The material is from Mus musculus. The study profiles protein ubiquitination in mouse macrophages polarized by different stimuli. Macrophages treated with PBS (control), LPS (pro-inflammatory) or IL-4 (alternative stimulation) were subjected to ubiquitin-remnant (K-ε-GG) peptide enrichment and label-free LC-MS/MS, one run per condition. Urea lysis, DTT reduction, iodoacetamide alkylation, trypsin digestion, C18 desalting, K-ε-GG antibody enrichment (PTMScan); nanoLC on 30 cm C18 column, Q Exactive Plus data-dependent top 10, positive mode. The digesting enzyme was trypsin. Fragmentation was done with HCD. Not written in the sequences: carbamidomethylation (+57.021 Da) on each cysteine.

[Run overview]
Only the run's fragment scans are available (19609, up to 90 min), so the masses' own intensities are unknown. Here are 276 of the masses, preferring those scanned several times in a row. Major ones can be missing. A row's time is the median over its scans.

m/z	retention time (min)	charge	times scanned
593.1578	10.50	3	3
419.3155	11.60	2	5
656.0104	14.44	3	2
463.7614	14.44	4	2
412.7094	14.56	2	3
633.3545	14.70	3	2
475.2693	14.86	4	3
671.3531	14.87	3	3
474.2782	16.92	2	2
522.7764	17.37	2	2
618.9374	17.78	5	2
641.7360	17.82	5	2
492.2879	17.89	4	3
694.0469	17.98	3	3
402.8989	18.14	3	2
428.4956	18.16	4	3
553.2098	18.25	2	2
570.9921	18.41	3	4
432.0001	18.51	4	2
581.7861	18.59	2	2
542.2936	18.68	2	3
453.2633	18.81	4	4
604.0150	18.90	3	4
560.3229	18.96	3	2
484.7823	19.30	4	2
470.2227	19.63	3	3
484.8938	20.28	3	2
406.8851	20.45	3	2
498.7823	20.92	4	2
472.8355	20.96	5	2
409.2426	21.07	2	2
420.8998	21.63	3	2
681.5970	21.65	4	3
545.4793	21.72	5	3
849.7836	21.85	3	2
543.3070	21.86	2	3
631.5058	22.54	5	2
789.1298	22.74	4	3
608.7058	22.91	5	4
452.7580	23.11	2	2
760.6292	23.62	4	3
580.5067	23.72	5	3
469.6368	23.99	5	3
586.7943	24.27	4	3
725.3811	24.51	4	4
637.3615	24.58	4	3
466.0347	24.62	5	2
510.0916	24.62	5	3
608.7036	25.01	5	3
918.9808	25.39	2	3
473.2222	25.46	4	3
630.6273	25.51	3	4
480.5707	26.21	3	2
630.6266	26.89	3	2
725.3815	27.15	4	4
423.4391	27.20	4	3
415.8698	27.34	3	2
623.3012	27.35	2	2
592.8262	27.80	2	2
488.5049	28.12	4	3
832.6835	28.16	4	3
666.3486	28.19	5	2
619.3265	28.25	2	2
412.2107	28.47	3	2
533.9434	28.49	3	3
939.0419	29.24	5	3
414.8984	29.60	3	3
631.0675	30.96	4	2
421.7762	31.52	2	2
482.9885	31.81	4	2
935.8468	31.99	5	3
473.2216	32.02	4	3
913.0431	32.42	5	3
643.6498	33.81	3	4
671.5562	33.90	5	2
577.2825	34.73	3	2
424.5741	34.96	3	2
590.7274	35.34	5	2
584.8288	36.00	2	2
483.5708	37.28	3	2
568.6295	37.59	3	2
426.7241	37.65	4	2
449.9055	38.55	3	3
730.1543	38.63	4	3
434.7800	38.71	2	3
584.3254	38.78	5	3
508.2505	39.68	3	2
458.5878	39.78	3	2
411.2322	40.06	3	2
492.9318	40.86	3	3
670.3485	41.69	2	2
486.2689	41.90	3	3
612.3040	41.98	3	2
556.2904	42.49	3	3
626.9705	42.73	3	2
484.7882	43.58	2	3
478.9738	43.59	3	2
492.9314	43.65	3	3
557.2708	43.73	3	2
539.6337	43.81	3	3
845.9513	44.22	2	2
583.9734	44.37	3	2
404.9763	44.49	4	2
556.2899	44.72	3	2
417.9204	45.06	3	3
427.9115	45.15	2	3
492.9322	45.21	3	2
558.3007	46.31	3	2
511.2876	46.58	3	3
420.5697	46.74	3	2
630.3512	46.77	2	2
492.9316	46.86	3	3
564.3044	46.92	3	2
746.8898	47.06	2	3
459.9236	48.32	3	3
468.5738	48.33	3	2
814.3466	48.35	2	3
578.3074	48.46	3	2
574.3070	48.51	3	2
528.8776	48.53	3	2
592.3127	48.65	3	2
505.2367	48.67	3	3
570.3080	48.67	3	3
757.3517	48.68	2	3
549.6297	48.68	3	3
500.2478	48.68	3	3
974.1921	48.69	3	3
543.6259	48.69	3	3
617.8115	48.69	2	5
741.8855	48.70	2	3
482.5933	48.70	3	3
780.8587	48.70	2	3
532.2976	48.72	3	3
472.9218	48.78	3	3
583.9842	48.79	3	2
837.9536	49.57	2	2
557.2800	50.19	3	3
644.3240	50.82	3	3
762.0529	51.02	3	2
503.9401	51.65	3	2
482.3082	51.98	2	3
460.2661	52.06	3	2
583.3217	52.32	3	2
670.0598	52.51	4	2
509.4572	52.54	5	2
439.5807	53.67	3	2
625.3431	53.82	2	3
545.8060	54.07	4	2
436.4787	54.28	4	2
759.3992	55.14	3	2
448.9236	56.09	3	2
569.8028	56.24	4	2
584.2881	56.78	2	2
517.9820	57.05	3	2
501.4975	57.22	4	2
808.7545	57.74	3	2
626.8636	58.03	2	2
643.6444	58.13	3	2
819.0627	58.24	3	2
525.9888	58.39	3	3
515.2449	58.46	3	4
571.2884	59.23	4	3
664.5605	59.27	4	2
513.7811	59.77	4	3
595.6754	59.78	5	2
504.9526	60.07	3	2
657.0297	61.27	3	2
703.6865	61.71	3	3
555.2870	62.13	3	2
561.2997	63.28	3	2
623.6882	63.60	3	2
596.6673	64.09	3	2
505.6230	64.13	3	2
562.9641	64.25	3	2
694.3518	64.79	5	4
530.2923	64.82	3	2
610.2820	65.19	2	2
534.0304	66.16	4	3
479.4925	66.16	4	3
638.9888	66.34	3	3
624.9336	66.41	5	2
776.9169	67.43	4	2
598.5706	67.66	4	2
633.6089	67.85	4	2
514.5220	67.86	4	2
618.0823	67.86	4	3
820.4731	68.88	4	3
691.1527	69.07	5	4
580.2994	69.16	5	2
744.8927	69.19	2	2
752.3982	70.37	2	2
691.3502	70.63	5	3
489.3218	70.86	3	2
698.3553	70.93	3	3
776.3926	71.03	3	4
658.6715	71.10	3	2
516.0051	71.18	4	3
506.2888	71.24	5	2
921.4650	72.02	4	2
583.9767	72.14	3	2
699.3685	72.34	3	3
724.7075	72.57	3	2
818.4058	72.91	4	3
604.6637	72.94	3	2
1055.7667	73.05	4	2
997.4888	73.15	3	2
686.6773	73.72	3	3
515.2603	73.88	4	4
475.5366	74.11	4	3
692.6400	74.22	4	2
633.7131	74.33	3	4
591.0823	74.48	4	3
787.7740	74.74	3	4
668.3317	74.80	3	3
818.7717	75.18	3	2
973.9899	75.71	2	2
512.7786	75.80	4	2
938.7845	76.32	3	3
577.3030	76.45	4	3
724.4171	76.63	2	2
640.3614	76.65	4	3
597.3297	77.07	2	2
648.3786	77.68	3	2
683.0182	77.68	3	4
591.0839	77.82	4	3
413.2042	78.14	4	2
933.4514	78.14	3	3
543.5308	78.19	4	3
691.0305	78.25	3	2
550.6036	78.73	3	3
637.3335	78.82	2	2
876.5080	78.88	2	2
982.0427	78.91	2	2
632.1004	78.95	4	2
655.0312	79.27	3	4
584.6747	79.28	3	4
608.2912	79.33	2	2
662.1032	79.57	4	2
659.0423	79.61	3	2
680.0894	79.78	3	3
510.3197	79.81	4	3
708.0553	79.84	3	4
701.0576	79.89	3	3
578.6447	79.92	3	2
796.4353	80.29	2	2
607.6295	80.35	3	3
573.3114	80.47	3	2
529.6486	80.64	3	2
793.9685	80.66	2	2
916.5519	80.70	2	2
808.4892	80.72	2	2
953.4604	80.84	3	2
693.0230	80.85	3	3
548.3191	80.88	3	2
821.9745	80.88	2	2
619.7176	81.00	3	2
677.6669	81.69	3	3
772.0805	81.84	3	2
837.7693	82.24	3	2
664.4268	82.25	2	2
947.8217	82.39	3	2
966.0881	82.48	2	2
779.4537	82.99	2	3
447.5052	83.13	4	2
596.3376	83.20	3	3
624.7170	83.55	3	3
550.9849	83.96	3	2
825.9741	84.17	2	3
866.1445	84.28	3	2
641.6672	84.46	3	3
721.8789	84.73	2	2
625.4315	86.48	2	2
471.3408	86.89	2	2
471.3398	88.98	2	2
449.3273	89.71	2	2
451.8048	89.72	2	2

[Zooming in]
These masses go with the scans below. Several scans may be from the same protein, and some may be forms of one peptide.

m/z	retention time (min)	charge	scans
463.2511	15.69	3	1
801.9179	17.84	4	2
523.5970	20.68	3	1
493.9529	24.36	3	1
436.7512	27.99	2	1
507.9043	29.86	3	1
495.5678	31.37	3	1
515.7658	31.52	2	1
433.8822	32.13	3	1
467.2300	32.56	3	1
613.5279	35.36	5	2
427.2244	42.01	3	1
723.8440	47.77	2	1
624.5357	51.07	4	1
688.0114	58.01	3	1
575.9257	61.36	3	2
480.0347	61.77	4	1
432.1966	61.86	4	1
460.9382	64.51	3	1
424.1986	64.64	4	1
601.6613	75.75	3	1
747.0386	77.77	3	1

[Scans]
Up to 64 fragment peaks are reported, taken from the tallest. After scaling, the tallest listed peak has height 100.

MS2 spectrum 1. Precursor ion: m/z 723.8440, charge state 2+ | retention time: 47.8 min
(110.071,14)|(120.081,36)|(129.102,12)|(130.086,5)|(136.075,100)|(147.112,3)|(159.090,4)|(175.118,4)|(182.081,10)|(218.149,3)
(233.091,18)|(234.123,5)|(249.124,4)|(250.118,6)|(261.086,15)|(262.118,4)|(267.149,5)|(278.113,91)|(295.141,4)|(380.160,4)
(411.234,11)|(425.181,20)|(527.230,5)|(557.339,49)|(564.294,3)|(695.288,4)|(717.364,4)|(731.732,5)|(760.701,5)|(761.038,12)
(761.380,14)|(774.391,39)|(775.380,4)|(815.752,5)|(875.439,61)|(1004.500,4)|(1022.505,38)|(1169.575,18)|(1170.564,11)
Putative IDs:
- YNFFTGCPK(gg)AK - 99%
Source protein: T-complex protein 1 subunit eta (Cct7, P80313)
Labelled peaks: 147.112 = y(1), 218.149 = y(2), 557.339 = y(4), 717.364 = y(5), 774.391 = y(6), 875.439 = y(7), 1022.505 = y(8), 1169.575 = y(9), 278.113 = b(2), 425.181 = b(3), 129.102 = y(1)-H2O, 130.086 = y(1)-NH3, 1004.500 = y(8)-H2O, 261.086 = b(2)-NH3, 250.118 = a(2), 234.123 = int(NF-CO), 249.124 = int(FT), 262.118 = int(NF), 267.149 = int(FF-CO), 295.141 = int(FF), 411.234 = int(PK(gg)A), 120.081 = imm(F), 136.075 = imm(Y)

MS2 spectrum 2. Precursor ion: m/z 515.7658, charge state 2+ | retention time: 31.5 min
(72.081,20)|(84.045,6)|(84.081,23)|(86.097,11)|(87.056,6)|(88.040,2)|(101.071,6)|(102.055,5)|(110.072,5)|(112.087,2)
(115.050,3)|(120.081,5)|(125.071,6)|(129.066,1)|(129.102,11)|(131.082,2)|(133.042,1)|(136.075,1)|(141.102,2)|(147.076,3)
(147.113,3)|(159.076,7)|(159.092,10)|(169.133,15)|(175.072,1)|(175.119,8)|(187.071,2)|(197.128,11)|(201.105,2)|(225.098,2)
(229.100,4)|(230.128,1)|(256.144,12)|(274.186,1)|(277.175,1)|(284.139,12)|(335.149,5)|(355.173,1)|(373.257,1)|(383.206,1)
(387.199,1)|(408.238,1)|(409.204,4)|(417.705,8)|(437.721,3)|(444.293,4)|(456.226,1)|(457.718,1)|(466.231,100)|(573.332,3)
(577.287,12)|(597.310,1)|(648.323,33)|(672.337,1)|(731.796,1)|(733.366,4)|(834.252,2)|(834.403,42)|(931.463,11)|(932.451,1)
Putative IDs:
- VPWAK(gg)CR - 99%
Source protein: Carnitine O-palmitoyltransferase 1, liver isoform (Cpt1a, P97742)
Labelled peaks: 175.119 = y(1), 335.149 = y(2), 577.287 = y(3), 648.323 = y(4), 834.403 = y(5), 417.705 = y(5)^2, 931.463 = y(6), 466.231 = y(6)^2, 197.128 = b(2), 383.206 = b(3), 457.718 = y(6)-NH3^2, 169.133 = a(2), 256.144 = int(PW-CO), 284.139 = int(PW), 597.310 = int(PWAK(gg)), 72.081 = imm(V), 112.087 = imm(R-NH3), 133.042 = imm(C(cam)), 159.092 = imm(W)

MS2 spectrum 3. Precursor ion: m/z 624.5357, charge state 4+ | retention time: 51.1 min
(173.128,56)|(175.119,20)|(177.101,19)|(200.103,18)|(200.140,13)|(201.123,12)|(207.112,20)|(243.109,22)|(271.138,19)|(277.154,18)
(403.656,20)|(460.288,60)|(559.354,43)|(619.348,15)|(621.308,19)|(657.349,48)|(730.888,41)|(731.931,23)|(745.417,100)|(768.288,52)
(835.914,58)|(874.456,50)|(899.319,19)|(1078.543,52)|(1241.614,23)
Putative IDs:
- GNHETDNMNQIYGFEGEVK(gg)AK - 90%
Source protein: Serine/threonine-protein phosphatase 5 (Ppp5c, Q60676)
Labelled peaks: 460.288 = y(3), 559.354 = y(4), 745.417 = y(6), 874.456 = y(7), 1078.543 = y(9), 1241.614 = y(10), 621.308 = y(10)^2, 768.288 = b(7), 899.319 = b(8), 200.140 = y(2)-H2O, 201.123 = y(2)-NH3, 243.109 = int(NQ), 277.154 = int(IY)

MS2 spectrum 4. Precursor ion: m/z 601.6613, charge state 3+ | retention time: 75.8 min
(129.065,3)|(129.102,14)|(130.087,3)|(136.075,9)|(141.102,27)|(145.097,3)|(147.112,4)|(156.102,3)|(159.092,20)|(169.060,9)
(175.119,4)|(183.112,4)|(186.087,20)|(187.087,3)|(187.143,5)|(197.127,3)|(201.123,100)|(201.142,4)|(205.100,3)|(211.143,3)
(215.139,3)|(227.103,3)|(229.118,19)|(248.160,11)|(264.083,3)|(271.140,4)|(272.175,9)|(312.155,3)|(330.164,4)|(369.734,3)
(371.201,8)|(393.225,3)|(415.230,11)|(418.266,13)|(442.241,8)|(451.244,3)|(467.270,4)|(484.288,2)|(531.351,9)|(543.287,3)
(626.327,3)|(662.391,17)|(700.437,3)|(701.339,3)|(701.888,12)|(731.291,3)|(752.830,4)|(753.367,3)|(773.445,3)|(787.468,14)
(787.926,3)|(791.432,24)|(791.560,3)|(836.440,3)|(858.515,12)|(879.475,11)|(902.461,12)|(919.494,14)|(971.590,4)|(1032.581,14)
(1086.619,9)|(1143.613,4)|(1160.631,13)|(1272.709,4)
Putative IDs:
- DLTAK(gg)QIQEMLGLTK - 99%
Source protein: Protein transport protein Sec23B (Sec23b, Q9D662)
Labelled peaks: 147.112 = y(1), 248.160 = y(2), 418.266 = y(4), 531.351 = y(5), 662.391 = y(6), 791.432 = y(7), 919.494 = y(8), 1032.581 = y(9), 1160.631 = y(10), 701.888 = y(11)^2, 787.926 = y(13)^2, 229.118 = b(2), 330.164 = b(3), 129.102 = y(1)-H2O, 130.087 = y(1)-NH3, 902.461 = y(8)-NH3, 451.244 = y(8)-H2O^2, 1143.613 = y(10)-NH3, 312.155 = b(3)-H2O, 201.123 = a(2), 187.143 = int(LT-CO), 197.127 = int(LT-H2O), 215.139 = int(LT), 371.201 = int(K(gg)Q), 415.230 = int(TAK(gg)), 442.241 = int(AK(gg)Q), 484.288 = int(K(gg)QI), 543.287 = int(TAK(gg)Q)

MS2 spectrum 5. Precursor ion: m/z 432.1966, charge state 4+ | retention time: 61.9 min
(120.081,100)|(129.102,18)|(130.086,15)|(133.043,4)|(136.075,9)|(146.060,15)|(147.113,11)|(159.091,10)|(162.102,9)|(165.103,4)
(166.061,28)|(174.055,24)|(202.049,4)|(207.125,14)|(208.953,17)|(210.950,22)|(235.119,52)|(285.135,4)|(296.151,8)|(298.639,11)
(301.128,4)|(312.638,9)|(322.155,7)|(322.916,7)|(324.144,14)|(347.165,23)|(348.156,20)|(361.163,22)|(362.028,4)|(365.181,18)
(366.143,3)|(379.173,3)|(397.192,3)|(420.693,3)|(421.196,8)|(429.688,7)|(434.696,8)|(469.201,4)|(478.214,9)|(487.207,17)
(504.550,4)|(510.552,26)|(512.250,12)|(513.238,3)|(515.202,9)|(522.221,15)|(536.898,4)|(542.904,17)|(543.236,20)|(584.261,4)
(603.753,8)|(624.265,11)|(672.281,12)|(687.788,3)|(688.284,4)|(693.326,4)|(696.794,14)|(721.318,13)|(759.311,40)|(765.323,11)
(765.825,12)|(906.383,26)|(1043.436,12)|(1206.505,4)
Putative IDs:
- VPHWYHFSCFW(diox)K - 90%
Source protein: Poly [ADP-ribose] polymerase 1 (Parp1, P11103)
Labelled peaks: 147.113 = y(1), 365.181 = y(2), 512.250 = y(3), 672.281 = y(4), 759.311 = y(5), 906.383 = y(6), 1043.436 = y(7), 522.221 = y(7)^2, 1206.505 = y(8), 603.753 = y(8)^2, 696.794 = y(9)^2, 765.323 = y(10)^2, 510.552 = y(10)^3, 542.904 = y(11)^3, 129.102 = y(1)-H2O, 130.086 = y(1)-NH3, 348.156 = y(2)-NH3, 687.788 = y(9)-H2O^2, 688.284 = y(9)-NH3^2, 207.125 = int(PH-CO), 235.119 = int(PH), 285.135 = int(HF), 296.151 = int(HW-CO), 301.128 = int(YH), 324.144 = int(HW), 366.143 = int(FW(diox)), 421.196 = int(PHW), 487.207 = int(HWY), 584.261 = int(PHWY), 624.265 = int(HWYH), 721.318 = int(PHWYH), 120.081 = imm(F), 133.043 = imm(C(cam)), 136.075 = imm(Y), 159.091 = imm(W), 543.236 = y(11)^3 M+1, 765.825 = y(10)^2 M+1

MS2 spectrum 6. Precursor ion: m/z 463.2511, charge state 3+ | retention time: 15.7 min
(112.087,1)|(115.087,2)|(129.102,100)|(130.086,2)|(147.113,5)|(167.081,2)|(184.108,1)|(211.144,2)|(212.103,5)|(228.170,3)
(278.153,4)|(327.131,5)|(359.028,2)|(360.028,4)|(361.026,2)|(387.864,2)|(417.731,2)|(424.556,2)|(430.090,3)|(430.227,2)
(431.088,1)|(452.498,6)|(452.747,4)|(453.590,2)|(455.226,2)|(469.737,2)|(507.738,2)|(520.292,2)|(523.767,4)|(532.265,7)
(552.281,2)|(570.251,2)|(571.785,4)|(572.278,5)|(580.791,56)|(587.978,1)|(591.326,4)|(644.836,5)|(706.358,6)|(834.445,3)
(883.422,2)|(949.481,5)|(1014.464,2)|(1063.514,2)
Putative IDs:
- VKPNDKDAK(gg)MK - 99%
Source protein: Serine/threonine-protein phosphatase 5 (Ppp5c, Q60676)
Labelled peaks: 147.113 = y(1), 278.153 = y(2), 520.292 = y(3), 591.326 = y(4), 706.358 = y(5), 834.445 = y(6), 417.731 = y(6)^2, 949.481 = y(7), 1063.514 = y(8), 532.265 = y(8)^2, 580.791 = y(9)^2, 644.836 = y(10)^2, 430.227 = y(10)^3, 228.170 = b(2), 129.102 = y(1)-H2O, 130.086 = y(1)-NH3, 571.785 = y(9)-H2O^2, 572.278 = y(9)-NH3^2, 211.144 = b(2)-NH3, 184.108 = int(PN-CO), 212.103 = int(PN), 327.131 = int(PND), 455.226 = int(KPND), 570.251 = int(PNDKD)

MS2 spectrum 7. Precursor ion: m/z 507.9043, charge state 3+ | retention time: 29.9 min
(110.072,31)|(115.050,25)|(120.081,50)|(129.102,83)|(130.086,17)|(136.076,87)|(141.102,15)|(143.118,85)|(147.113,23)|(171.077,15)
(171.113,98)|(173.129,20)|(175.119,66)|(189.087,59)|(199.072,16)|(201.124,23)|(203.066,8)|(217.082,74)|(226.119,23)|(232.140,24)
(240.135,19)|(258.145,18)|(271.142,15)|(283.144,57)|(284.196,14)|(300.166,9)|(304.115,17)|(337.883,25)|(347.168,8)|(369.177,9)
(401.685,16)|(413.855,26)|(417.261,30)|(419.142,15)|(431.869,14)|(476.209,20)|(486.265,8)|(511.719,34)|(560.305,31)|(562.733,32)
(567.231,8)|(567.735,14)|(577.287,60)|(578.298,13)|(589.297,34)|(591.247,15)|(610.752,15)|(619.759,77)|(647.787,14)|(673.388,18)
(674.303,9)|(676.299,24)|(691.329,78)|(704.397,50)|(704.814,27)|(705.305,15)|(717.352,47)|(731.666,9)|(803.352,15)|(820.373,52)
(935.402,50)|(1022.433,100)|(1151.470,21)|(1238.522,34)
Putative IDs:
- LGLSESDENCK(gg)R - 99%
Source protein: Ubiquitin carboxyl-terminal hydrolase 24 (Usp24, B1AY13)
Labelled peaks: 175.119 = y(1), 417.261 = y(2), 577.287 = y(3), 691.329 = y(4), 820.373 = y(5), 935.402 = y(6), 1022.433 = y(7), 511.719 = y(7)^2, 1151.470 = y(8), 1238.522 = y(9), 619.759 = y(9)^2, 676.299 = y(10)^2, 704.814 = y(11)^2, 171.113 = b(2), 284.196 = b(3), 674.303 = b(11)^2, 803.352 = y(5)-NH3, 401.685 = y(5)-H2O^2, 567.231 = y(8)-H2O^2, 567.735 = y(8)-NH3^2, 610.752 = y(9)-H2O^2, 143.118 = a(2), 173.129 = int(LS-CO), 189.087 = int(SE-CO), 199.072 = int(SE-H2O), 201.124 = int(LS), 203.066 = int(SD), 217.082 = int(SE), 240.135 = int(GLS-H2O), 258.145 = int(GLS), 304.115 = int(SES), 419.142 = int(SESD)

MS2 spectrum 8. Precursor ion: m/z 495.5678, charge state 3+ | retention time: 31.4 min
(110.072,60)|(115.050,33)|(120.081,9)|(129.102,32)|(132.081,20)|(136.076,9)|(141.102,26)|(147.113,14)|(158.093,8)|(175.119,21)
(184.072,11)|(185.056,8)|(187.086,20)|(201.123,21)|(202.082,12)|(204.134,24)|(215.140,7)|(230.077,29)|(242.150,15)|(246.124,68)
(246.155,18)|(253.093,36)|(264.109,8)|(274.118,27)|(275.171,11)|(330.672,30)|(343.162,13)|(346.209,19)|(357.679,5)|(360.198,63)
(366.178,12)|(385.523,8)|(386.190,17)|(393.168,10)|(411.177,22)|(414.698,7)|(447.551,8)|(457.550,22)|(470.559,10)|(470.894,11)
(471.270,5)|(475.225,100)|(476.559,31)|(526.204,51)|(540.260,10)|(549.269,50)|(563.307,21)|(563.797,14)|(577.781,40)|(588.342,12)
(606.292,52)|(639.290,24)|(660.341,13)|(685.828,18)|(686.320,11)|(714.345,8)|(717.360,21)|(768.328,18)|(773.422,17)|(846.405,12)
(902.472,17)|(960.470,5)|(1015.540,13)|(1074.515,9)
Putative IDs:
- SWHDIEK(gg)DNAR - 99%
Source protein: Protein transport protein Sec23B (Sec23b, Q9D662)
Labelled peaks: 175.119 = y(1), 246.155 = y(2), 360.198 = y(3), 475.225 = y(4), 717.360 = y(5), 846.405 = y(6), 1074.515 = y(8), 606.292 = y(9)^2, 274.118 = b(2), 411.177 = b(3), 526.204 = b(4), 639.290 = b(5), 768.328 = b(6), 158.093 = y(1)-NH3, 414.698 = y(6)-H2O^2, 393.168 = b(3)-H2O, 246.124 = a(2), 202.082 = int(DN-CO), 230.077 = int(DN), 253.093 = int(HD), 366.178 = int(HDI), 110.072 = imm(H)

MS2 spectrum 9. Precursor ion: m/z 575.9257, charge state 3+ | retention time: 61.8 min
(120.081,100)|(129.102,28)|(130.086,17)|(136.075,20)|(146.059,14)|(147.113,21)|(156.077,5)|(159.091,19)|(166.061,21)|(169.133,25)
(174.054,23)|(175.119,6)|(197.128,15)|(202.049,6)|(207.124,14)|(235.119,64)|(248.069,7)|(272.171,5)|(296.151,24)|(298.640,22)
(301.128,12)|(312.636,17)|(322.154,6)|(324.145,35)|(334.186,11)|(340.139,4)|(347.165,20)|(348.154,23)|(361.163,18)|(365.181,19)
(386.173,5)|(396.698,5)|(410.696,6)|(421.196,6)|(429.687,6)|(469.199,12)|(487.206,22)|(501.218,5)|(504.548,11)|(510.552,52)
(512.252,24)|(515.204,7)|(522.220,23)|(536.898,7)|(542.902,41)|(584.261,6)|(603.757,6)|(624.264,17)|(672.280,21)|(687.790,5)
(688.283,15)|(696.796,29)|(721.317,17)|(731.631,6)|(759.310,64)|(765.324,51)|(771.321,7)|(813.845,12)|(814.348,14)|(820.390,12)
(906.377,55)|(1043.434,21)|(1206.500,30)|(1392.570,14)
The same neutral mass as scan 5, in a different charge state and at about the same time. The peaks in common include scan 5's y(7), y(7)^2, y(8), y(8)^2, y(9)^2, y(10)^2, y(10)^3 and y(11)^3.
Putative IDs:
- VPHWYHFSCFW(diox)K - 90%
Source protein: Poly [ADP-ribose] polymerase 1 (Parp1, P11103)
Labelled peaks: 147.113 = y(1), 365.181 = y(2), 512.252 = y(3), 672.280 = y(4), 759.310 = y(5), 906.377 = y(6), 1043.434 = y(7), 522.220 = y(7)^2, 1206.500 = y(8), 603.757 = y(8)^2, 1392.570 = y(9), 696.796 = y(9)^2, 765.324 = y(10)^2, 510.552 = y(10)^3, 813.845 = y(11)^2, 542.902 = y(11)^3, 197.128 = b(2), 334.186 = b(3), 820.390 = b(6), 410.696 = b(6)^2, 129.102 = y(1)-H2O, 130.086 = y(1)-NH3, 348.154 = y(2)-NH3, 687.790 = y(9)-H2O^2, 688.283 = y(9)-NH3^2, 169.133 = a(2), 207.124 = int(PH-CO), 235.119 = int(PH), 248.069 = int(SC), 296.151 = int(HW-CO), 301.128 = int(YH), 324.145 = int(HW), 421.196 = int(PHW), 487.206 = int(HWY), 584.261 = int(PHWY), 624.264 = int(HWYH), 721.317 = int(PHWYH), 120.081 = imm(F), 136.075 = imm(Y), 159.091 = imm(W), 814.348 = y(11)^2 M+1

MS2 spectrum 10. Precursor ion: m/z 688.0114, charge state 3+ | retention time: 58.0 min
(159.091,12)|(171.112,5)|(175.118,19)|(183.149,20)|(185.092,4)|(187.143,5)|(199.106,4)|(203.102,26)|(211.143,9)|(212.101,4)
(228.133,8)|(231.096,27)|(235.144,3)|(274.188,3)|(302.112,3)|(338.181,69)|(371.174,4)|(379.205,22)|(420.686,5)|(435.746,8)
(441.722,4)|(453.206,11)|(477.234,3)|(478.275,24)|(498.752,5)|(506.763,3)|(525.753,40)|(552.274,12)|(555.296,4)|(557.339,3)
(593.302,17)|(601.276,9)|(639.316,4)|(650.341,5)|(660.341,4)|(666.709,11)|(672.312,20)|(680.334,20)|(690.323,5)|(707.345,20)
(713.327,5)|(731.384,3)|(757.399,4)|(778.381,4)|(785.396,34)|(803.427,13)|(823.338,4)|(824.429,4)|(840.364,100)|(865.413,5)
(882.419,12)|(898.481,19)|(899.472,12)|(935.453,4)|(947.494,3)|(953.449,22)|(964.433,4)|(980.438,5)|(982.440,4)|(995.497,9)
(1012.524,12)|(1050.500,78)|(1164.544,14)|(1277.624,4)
Putative IDs:
- PTCK(gg)AILNPLCQVDYR - 99%
Source protein: Protein transport protein Sec23B (Sec23b, Q9D662)
Labelled peaks: 175.118 = y(1), 338.181 = y(2), 453.206 = y(3), 552.274 = y(4), 680.334 = y(5), 840.364 = y(6), 420.686 = y(6)^2, 953.449 = y(7), 477.234 = y(7)^2, 1050.500 = y(8), 525.753 = y(8)^2, 1164.544 = y(9), 1277.624 = y(10), 639.316 = y(10)^2, 731.384 = y(12)^2, 199.106 = b(2), 601.276 = b(4), 672.312 = b(5), 785.396 = b(6), 898.481 = b(7), 1012.524 = b(8), 506.763 = b(8)^2, 555.296 = b(9)^2, 823.338 = y(6)-NH3, 995.497 = b(8)-NH3, 171.112 = a(2), 757.399 = a(6), 183.149 = int(PL-CO), 211.143 = int(PL), 212.101 = int(NP), 228.133 = int(LN), 371.174 = int(PLC), 713.327 = int(PLCQVD)

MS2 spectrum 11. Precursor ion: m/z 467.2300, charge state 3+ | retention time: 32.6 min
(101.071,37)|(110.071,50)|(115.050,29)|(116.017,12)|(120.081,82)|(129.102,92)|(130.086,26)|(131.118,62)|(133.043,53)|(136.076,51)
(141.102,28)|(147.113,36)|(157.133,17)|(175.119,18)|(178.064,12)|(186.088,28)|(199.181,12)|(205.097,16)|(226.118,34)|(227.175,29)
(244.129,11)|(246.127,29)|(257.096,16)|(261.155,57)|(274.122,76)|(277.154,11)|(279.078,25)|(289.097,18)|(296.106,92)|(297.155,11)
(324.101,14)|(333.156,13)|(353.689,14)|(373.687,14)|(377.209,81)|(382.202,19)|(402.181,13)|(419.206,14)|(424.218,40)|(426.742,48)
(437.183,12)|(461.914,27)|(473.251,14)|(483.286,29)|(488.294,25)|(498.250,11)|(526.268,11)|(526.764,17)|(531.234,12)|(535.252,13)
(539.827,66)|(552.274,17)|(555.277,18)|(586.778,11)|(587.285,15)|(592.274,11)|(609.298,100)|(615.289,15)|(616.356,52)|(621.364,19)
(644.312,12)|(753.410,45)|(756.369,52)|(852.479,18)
Putative IDs:
- LCQK(gg)FGQYNK - 99%
Source protein: Protein transport protein Sec23B (Sec23b, Q9D662)
Labelled peaks: 147.113 = y(1), 261.155 = y(2), 424.218 = y(3), 552.274 = y(4), 609.298 = y(5), 756.369 = y(6), 274.122 = b(2), 402.181 = b(3), 644.312 = b(4), 129.102 = y(1)-H2O, 130.086 = y(1)-NH3, 244.129 = y(2)-NH3, 535.252 = y(4)-NH3, 592.274 = y(5)-NH3, 555.277 = y(8)-NH3^2, 246.127 = a(2), 333.156 = int(FGQ), 531.234 = int(CQK(gg)), 101.071 = imm(Q), 120.081 = imm(F), 133.043 = imm(C(cam)), 136.076 = imm(Y)

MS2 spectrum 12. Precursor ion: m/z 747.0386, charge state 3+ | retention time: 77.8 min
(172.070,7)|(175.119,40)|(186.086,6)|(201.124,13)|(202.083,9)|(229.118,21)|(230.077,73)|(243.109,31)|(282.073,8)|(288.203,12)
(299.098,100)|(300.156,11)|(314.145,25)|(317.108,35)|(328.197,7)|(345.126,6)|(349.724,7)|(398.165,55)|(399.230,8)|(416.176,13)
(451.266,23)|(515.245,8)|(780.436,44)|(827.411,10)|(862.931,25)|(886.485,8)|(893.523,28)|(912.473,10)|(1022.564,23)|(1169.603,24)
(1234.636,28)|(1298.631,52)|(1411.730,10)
Putative IDs:
- NDSVVAGGGAIEM(ox)ELSK(gg)YLR - 99%
Source protein: T-complex protein 1 subunit eta (Cct7, P80313)
Labelled peaks: 175.119 = y(1), 288.203 = y(2), 451.266 = y(3), 780.436 = y(5), 893.523 = y(6), 1022.564 = y(7), 1169.603 = y(8), 1298.631 = y(9), 1411.730 = y(10), 827.411 = y(14)^2, 862.931 = y(15)^2, 912.473 = y(16)^2, 230.077 = b(2), 317.108 = b(3), 416.176 = b(4), 515.245 = b(5), 1234.636 = y(9)-CH4SO, 299.098 = b(3)-H2O, 398.165 = b(4)-H2O, 202.083 = a(2), 172.070 = int(GGG), 186.086 = int(AGG), 201.124 = int(LS), 243.109 = int(AGGG)

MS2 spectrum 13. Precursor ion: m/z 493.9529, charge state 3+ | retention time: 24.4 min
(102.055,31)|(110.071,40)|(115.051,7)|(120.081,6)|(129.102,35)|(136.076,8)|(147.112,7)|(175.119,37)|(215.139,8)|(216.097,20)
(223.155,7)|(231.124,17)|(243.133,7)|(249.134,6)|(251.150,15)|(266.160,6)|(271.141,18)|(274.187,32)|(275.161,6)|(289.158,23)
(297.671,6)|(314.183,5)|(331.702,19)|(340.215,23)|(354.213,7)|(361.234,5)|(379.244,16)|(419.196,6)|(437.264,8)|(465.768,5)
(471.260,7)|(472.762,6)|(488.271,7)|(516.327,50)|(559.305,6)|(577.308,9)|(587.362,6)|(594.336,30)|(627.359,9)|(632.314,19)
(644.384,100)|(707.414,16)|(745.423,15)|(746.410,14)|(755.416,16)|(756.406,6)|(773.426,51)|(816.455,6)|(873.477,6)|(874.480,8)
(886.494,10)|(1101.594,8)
Putative IDs:
- KHISQLEQK(gg)VR - 99%
Source protein: Centrosomal protein of 85 kDa (Cep85, Q8BMK0)
Labelled peaks: 175.119 = y(1), 274.187 = y(2), 516.327 = y(3), 644.384 = y(4), 773.426 = y(5), 1101.594 = y(8), 266.160 = b(2), 379.244 = b(3), 594.336 = b(5), 297.671 = b(5)^2, 707.414 = b(6), 354.213 = b(6)^2, 627.359 = y(4)-NH3, 314.183 = y(4)-NH3^2, 755.416 = y(5)-H2O, 756.406 = y(5)-NH3, 249.134 = b(2)-NH3, 361.234 = b(3)-H2O, 577.308 = b(5)-NH3, 289.158 = b(5)-NH3^2, 488.271 = prec-NH3^3, 215.139 = int(LE-CO), 216.097 = int(SQ), 223.155 = int(HI-CO), 243.133 = int(LE), 251.150 = int(HI), 102.055 = imm(E), 110.071 = imm(H)

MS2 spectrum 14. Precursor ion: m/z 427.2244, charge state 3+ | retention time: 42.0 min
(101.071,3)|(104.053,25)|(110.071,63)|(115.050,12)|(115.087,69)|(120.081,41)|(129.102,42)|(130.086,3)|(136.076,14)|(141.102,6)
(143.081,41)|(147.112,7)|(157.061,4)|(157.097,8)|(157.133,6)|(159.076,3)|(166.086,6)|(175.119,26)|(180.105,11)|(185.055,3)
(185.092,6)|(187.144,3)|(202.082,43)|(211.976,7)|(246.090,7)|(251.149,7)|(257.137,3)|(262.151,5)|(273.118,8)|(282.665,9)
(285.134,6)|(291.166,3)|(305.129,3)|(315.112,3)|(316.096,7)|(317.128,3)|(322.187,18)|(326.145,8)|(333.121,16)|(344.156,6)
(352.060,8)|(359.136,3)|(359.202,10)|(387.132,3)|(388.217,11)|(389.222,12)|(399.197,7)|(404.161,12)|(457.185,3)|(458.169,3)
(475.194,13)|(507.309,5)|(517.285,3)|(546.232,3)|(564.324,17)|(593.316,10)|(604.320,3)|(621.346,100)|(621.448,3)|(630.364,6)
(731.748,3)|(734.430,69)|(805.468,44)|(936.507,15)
Putative IDs:
- AASNMALGK(gg)FR - 99%
Source protein: Serine/threonine-protein phosphatase 5 (Ppp5c, Q60676)
Labelled peaks: 175.119 = y(1), 322.187 = y(2), 564.324 = y(3), 282.665 = y(3)^2, 621.346 = y(4), 734.430 = y(5), 805.468 = y(6), 936.507 = y(7), 143.081 = b(2), 344.156 = b(4), 475.194 = b(5), 546.232 = b(6), 604.320 = y(4)-NH3, 359.202 = y(5)-NH3^2, 326.145 = b(4)-H2O, 457.185 = b(5)-H2O, 458.169 = b(5)-NH3, 115.087 = a(2), 159.076 = int(AS), 202.082 = int(SN), 246.090 = int(NM), 273.118 = int(ASN), 315.112 = int(SNM-H2O), 317.128 = int(NMA), 333.121 = int(SNM), 404.161 = int(ASNM), 104.053 = imm(M), 120.081 = imm(F)

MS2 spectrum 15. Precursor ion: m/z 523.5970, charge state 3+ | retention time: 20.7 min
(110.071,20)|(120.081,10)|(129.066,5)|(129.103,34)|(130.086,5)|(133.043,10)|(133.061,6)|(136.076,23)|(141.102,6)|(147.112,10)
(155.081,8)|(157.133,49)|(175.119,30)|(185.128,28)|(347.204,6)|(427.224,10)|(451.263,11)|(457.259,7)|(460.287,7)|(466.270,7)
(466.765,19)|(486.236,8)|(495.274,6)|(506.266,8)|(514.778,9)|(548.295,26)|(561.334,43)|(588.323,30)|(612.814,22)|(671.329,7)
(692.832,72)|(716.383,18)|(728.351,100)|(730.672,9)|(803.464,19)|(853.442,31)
Putative IDs:
- IACEK(gg)HQHLYR - 99%
Source protein: Carnitine O-palmitoyltransferase 1, liver isoform (Cpt1a, P97742)
Labelled peaks: 175.119 = y(1), 451.263 = y(3), 588.323 = y(4), 716.383 = y(5), 853.442 = y(6), 427.224 = y(6)^2, 548.295 = y(7)^2, 612.814 = y(8)^2, 692.832 = y(9)^2, 728.351 = y(10)^2, 185.128 = b(2), 157.133 = a(2), 110.071 = imm(H), 133.043 = imm(C(cam)), 136.076 = imm(Y)

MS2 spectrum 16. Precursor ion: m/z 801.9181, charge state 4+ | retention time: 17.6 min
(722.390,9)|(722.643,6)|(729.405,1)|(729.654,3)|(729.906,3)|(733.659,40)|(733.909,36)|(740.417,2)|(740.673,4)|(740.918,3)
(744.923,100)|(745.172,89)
Putative IDs: no reliable match

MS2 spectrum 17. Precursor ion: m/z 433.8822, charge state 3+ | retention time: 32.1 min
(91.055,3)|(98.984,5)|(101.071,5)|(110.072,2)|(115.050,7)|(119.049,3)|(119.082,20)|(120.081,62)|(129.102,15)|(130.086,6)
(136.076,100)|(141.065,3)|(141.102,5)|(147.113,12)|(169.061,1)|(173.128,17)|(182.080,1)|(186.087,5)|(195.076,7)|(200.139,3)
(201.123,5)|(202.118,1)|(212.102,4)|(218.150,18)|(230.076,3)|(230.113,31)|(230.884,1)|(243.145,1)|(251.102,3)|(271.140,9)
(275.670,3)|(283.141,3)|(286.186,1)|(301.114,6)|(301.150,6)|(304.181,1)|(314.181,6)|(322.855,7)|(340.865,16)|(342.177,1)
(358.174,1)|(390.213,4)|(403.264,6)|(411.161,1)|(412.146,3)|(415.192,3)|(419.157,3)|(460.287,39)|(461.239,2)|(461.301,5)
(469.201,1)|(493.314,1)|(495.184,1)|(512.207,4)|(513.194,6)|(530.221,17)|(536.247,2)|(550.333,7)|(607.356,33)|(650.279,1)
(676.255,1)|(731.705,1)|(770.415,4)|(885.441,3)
Putative IDs:
- TQANDYFK(gg)AK - 99%
Source protein: Serine/threonine-protein phosphatase 5 (Ppp5c, Q60676)
Labelled peaks: 147.113 = y(1), 218.150 = y(2), 460.287 = y(3), 607.356 = y(4), 304.181 = y(4)^2, 770.415 = y(5), 885.441 = y(6), 230.113 = b(2), 301.150 = b(3), 415.192 = b(4), 530.221 = b(5), 129.102 = y(1)-H2O, 130.086 = y(1)-NH3, 200.139 = y(2)-H2O, 201.123 = y(2)-NH3, 212.102 = b(2)-H2O, 283.141 = b(3)-H2O, 512.207 = b(5)-H2O, 513.194 = b(5)-NH3, 676.255 = b(6)-NH3, 202.118 = a(2), 186.087 = int(AN), 230.076 = int(ND), 286.186 = int(K(gg)A-CO), 301.114 = int(AND), 314.181 = int(K(gg)A), 390.213 = int(FK(gg)), 101.071 = imm(Q), 120.081 = imm(F), 136.076 = imm(Y)

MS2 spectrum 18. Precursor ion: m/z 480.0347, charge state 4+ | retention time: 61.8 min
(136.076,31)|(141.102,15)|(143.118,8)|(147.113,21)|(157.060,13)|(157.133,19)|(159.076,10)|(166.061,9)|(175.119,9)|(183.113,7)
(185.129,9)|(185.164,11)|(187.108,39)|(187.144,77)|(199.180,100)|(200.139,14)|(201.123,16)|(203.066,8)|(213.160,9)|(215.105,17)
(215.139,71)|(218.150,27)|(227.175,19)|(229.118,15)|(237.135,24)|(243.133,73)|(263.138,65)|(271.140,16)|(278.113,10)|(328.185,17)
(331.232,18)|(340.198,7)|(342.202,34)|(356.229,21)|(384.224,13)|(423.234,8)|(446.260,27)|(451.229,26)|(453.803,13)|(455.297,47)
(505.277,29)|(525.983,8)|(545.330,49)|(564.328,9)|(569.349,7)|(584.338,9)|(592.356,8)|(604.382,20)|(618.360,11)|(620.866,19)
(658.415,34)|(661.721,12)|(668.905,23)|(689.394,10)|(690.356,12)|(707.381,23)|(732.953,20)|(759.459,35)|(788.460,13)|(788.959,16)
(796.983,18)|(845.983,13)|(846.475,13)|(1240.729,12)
Putative IDs:
- LLDVVHPAAK(gg)TLVDIAK - 99%
Source protein: T-complex protein 1 subunit eta (Cct7, P80313)
Labelled peaks: 147.113 = y(1), 218.150 = y(2), 331.232 = y(3), 446.260 = y(4), 545.330 = y(5), 658.415 = y(6), 759.459 = y(7), 1240.729 = y(11), 620.866 = y(11)^2, 689.394 = y(12)^2, 788.460 = y(14)^2, 525.983 = y(14)^3, 845.983 = y(15)^2, 564.328 = y(15)^3, 227.175 = b(2), 342.202 = b(3), 200.139 = y(2)-H2O, 201.123 = y(2)-NH3, 199.180 = a(2), 328.185 = int(LDV), 451.229 = int(DVVH), 788.959 = y(14)^2 M+1

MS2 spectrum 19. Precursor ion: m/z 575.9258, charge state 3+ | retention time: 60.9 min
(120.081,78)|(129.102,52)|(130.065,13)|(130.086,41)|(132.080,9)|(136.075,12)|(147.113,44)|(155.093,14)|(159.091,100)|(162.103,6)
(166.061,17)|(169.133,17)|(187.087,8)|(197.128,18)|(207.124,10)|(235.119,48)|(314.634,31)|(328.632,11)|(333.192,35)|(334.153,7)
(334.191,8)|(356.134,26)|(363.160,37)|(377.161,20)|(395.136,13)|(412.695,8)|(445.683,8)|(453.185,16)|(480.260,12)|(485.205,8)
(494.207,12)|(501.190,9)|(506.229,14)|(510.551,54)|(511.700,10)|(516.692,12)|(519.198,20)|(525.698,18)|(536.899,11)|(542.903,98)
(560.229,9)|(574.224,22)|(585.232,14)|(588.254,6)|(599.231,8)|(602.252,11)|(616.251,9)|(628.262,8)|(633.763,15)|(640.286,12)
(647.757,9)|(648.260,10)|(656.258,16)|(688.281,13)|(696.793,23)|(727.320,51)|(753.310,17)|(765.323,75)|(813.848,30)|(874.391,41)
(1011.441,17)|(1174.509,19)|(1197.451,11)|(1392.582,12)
Same precursor as scan 9. A modification may sit on another residue here, which would move the fragments between the two sites. Recurring here: scan 9's b(3), y(1), y(9), y(9)^2, y(10)^2, y(10)^3, y(11)^2 and y(11)^3.
Putative IDs:
- VPHW(diox)YHFSCFWK - 90%
Source protein: Poly [ADP-ribose] polymerase 1 (Parp1, P11103)
Labelled peaks: 147.113 = y(1), 333.192 = y(2), 480.260 = y(3), 640.286 = y(4), 727.320 = y(5), 874.391 = y(6), 1011.441 = y(7), 506.229 = y(7)^2, 1174.509 = y(8), 1392.582 = y(9), 696.793 = y(9)^2, 765.323 = y(10)^2, 510.551 = y(10)^3, 813.848 = y(11)^2, 542.903 = y(11)^3, 197.128 = b(2), 334.191 = b(3), 129.102 = y(1)-H2O, 130.086 = y(1)-NH3, 688.281 = b(10)-H2O^2, 169.133 = a(2), 207.124 = int(PH-CO), 235.119 = int(PH), 334.153 = int(FW), 356.134 = int(HW(diox)), 395.136 = int(FSC), 453.185 = int(PHW(diox)), 519.198 = int(HW(diox)Y), 616.251 = int(PHW(diox)Y), 656.258 = int(HW(diox)YH), 753.310 = int(PHW(diox)YH), 120.081 = imm(F), 136.075 = imm(Y), 159.091 = imm(W)

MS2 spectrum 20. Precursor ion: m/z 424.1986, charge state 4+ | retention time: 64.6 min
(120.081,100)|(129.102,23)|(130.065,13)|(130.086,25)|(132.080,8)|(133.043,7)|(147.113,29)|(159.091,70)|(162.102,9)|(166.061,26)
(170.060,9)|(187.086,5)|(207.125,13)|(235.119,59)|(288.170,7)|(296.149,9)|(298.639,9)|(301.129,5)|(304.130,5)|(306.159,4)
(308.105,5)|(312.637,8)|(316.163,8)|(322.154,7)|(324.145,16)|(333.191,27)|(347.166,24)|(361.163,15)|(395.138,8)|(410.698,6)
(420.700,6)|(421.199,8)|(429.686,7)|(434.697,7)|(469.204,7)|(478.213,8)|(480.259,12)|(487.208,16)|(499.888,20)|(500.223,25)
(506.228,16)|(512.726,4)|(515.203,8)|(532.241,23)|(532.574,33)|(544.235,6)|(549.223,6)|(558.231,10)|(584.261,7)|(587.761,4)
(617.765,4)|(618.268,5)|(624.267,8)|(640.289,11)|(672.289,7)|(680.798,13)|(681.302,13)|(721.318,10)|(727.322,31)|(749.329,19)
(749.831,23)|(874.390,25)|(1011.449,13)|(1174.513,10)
Relative to scan 9, this peptide measures about 31.99 Da lighter. Shared peaks include scan 9's b(6)^2 and y(1). Shifted by that mass: scan 9's y(2) to 333.191, y(3) to 480.259, y(4) to 640.289, y(5) to 727.322, y(6) to 874.390.
Putative IDs:
- VPHWYHFSCFWK - 99%
Source protein: Poly [ADP-ribose] polymerase 1 (Parp1, P11103)
Labelled peaks: 147.113 = y(1), 333.191 = y(2), 480.259 = y(3), 640.289 = y(4), 727.322 = y(5), 874.390 = y(6), 1011.449 = y(7), 506.228 = y(7)^2, 1174.513 = y(8), 587.761 = y(8)^2, 680.798 = y(9)^2, 749.329 = y(10)^2, 499.888 = y(10)^3, 532.241 = y(11)^3, 410.698 = b(6)^2, 681.302 = b(10)^2, 129.102 = y(1)-H2O, 130.086 = y(1)-NH3, 316.163 = y(2)-NH3, 672.289 = b(10)-H2O^2, 207.125 = int(PH-CO), 235.119 = int(PH), 296.149 = int(HW-CO), 301.129 = int(YH), 308.105 = int(CF), 324.145 = int(HW), 395.138 = int(FSC), 421.199 = int(PHW), 487.208 = int(HWY), 584.261 = int(PHWY), 624.267 = int(HWYH), 721.318 = int(PHWYH), 120.081 = imm(F), 133.043 = imm(C(cam)), 159.091 = imm(W), 500.223 = y(10)^3 M+1, 532.574 = y(11)^3 M+1, 749.831 = y(10)^2 M+1

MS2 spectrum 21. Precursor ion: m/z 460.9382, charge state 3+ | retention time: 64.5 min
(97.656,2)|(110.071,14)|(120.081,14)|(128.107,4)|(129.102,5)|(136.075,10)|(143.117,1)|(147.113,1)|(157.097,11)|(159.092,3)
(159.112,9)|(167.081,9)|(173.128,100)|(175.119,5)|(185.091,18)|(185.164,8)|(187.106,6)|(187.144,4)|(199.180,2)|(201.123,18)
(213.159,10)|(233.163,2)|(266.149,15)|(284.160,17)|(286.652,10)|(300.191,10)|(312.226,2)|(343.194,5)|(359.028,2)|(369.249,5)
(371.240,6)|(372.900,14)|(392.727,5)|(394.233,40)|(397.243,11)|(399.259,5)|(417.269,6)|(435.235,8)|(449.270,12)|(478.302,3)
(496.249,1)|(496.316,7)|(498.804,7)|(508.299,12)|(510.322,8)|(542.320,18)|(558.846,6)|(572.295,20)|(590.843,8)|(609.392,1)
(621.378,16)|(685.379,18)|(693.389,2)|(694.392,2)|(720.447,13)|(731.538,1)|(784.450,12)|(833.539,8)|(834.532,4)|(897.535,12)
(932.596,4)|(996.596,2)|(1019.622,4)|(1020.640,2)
Putative IDs:
- SLPSVLVIHLM(ox)R - 99%
Source protein: Ubiquitin carboxyl-terminal hydrolase 24 (Usp24, B1AY13)
Labelled peaks: 175.119 = y(1), 435.235 = y(3), 572.295 = y(4), 286.652 = y(4)^2, 685.379 = y(5), 343.194 = y(5)^2, 784.450 = y(6), 392.727 = y(6)^2, 897.535 = y(7), 449.270 = y(7)^2, 996.596 = y(8), 498.804 = y(8)^2, 542.320 = y(9)^2, 590.843 = y(10)^2, 394.233 = y(10)^3, 201.123 = b(2), 371.240 = y(3)-CH4SO, 508.299 = y(4)-CH4SO, 621.378 = y(5)-CH4SO, 720.447 = y(6)-CH4SO, 833.539 = y(7)-CH4SO, 417.269 = y(7)-CH4SO^2, 932.596 = y(8)-CH4SO, 510.322 = y(9)-CH4SO^2, 558.846 = y(10)-CH4SO^2, 173.128 = a(2), 157.097 = int(PS-CO), 159.112 = int(SV-CO), 167.081 = int(PS-H2O), 185.091 = int(PS), 185.164 = int(VL-CO), 187.106 = int(SV), 213.159 = int(VL), 266.149 = int(PSV-H2O), 284.160 = int(PSV), 300.191 = int(SVL), 312.226 = int(VLV), 397.243 = int(LPSV), 399.259 = int(SVLV), 609.392 = int(PSVLVI), 110.071 = imm(H)

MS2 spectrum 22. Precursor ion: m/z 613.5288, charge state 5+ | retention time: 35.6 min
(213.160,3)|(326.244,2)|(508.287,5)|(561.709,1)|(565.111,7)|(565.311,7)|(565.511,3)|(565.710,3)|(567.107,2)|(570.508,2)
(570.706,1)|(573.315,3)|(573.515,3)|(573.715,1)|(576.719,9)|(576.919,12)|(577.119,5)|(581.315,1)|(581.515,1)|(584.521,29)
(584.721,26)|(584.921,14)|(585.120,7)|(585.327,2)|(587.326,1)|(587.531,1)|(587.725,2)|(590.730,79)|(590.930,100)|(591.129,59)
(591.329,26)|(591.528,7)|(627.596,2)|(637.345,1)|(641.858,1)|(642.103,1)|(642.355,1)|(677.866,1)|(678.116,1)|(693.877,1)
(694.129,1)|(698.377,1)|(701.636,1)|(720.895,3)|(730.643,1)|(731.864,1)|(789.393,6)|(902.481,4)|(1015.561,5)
Putative IDs: no reliable match

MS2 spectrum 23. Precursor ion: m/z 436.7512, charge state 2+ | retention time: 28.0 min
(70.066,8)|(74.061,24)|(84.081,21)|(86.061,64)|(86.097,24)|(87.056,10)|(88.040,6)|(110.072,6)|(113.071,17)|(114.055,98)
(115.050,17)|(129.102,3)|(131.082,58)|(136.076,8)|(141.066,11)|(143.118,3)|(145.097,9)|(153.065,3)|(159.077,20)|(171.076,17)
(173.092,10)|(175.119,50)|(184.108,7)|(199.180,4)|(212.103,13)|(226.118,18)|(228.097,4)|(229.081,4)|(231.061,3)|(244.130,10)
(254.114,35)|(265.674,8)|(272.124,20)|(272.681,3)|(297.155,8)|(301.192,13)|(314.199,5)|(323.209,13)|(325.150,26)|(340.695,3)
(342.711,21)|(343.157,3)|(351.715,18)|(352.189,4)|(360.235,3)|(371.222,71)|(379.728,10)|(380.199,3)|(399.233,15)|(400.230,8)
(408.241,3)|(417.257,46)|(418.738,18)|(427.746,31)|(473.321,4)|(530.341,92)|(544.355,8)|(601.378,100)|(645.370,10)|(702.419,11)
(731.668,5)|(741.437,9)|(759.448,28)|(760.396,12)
Putative IDs:
- (ac)-AGTALK(gg)R - 99%
Source protein: Ubiquitin-conjugating enzyme E2 G2 (Ube2g2, P60605)
Labelled peaks: 175.119 = y(1), 417.257 = y(2), 530.341 = y(3), 601.378 = y(4), 301.192 = y(4)^2, 702.419 = y(5), 351.715 = y(5)^2, 759.448 = y(6), 114.055 = b(1), 171.076 = b(2), 272.124 = b(3), 343.157 = b(4), 400.230 = y(2)-NH3, 342.711 = y(5)-H2O^2, 741.437 = y(6)-H2O, 371.222 = y(6)-H2O^2, 153.065 = b(2)-H2O, 254.114 = b(3)-H2O, 325.150 = b(4)-H2O, 340.695 = b(6)-H2O^2, 86.061 = a(1), 244.130 = a(3), 427.746 = prec-H2O^2, 131.082 = int(GT-CO), 141.066 = int(GT-H2O), 145.097 = int(TA-CO), 159.077 = int(GT), 173.092 = int(TA), 74.061 = imm(T), 86.097 = imm(L/I)

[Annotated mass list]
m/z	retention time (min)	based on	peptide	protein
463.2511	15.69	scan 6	VKPNDKDAK(gg)MK	Ppp5c
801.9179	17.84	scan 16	unknown	-
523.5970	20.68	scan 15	IACEK(gg)HQHLYR	Cpt1a
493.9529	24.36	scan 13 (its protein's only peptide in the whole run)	KHISQLEQK(gg)VR	Cep85 (rests on one peptide)
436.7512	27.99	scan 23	(ac)-AGTALK(gg)R	Ube2g2
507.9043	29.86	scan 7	LGLSESDENCK(gg)R	Usp24
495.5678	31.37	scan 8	SWHDIEK(gg)DNAR	Sec23b
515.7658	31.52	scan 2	VPWAK(gg)CR	Cpt1a
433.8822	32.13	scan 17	TQANDYFK(gg)AK	Ppp5c
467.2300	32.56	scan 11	LCQK(gg)FGQYNK	Sec23b
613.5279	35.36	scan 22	unknown	-
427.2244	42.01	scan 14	AASNMALGK(gg)FR	Ppp5c
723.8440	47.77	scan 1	YNFFTGCPK(gg)AK	Cct7
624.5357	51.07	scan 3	GNHETDNMNQIYGFEGEVK(gg)AK	Ppp5c
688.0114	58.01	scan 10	PTCK(gg)AILNPLCQVDYR	Sec23b
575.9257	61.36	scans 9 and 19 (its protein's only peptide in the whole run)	VPHWYHFSCFW(diox)K	Parp1 (rests on one peptide)
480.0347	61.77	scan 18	LLDVVHPAAK(gg)TLVDIAK	Cct7
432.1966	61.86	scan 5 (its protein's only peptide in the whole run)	VPHWYHFSCFW(diox)K	Parp1 (rests on one peptide)
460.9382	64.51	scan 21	SLPSVLVIHLM(ox)R	Usp24
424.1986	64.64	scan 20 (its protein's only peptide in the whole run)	VPHWYHFSCFWK	Parp1 (rests on one peptide)
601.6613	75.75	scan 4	DLTAK(gg)QIQEMLGLTK	Sec23b
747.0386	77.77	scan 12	NDSVVAGGGAIEM(ox)ELSK(gg)YLR	Cct7

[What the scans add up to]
- Scans 1, 12 and 18: 3 peptides of T-complex protein 1 subunit eta (Cct7, P80313). These scans cover residues 68-84, 358-368 and 402-421 of its 544 residues.
- Scans 2 and 15: 2 peptides of Carnitine O-palmitoyltransferase 1, liver isoform (Cpt1a, P97742). These scans cover residues 389-395 and 635-645 of its 773 residues.
- Scans 3, 6, 14 and 17: 4 peptides of Serine/threonine-protein phosphatase 5 (Ppp5c, Q60676). These scans cover residues 33-42, 103-113, 125-135 and 302-322 of its 499 residues.
- Scans 4, 8, 10 and 11: 4 peptides of Protein transport protein Sec23B (Sec23b, Q9D662). These scans cover residues 64-79, 194-208, 314-324 and 555-564 of its 767 residues.
- Scans 7 and 21: 2 peptides of Ubiquitin carboxyl-terminal hydrolase 24 (Usp24, B1AY13). These scans cover residues 160-171 and 1873-1884 of its 2617 residues.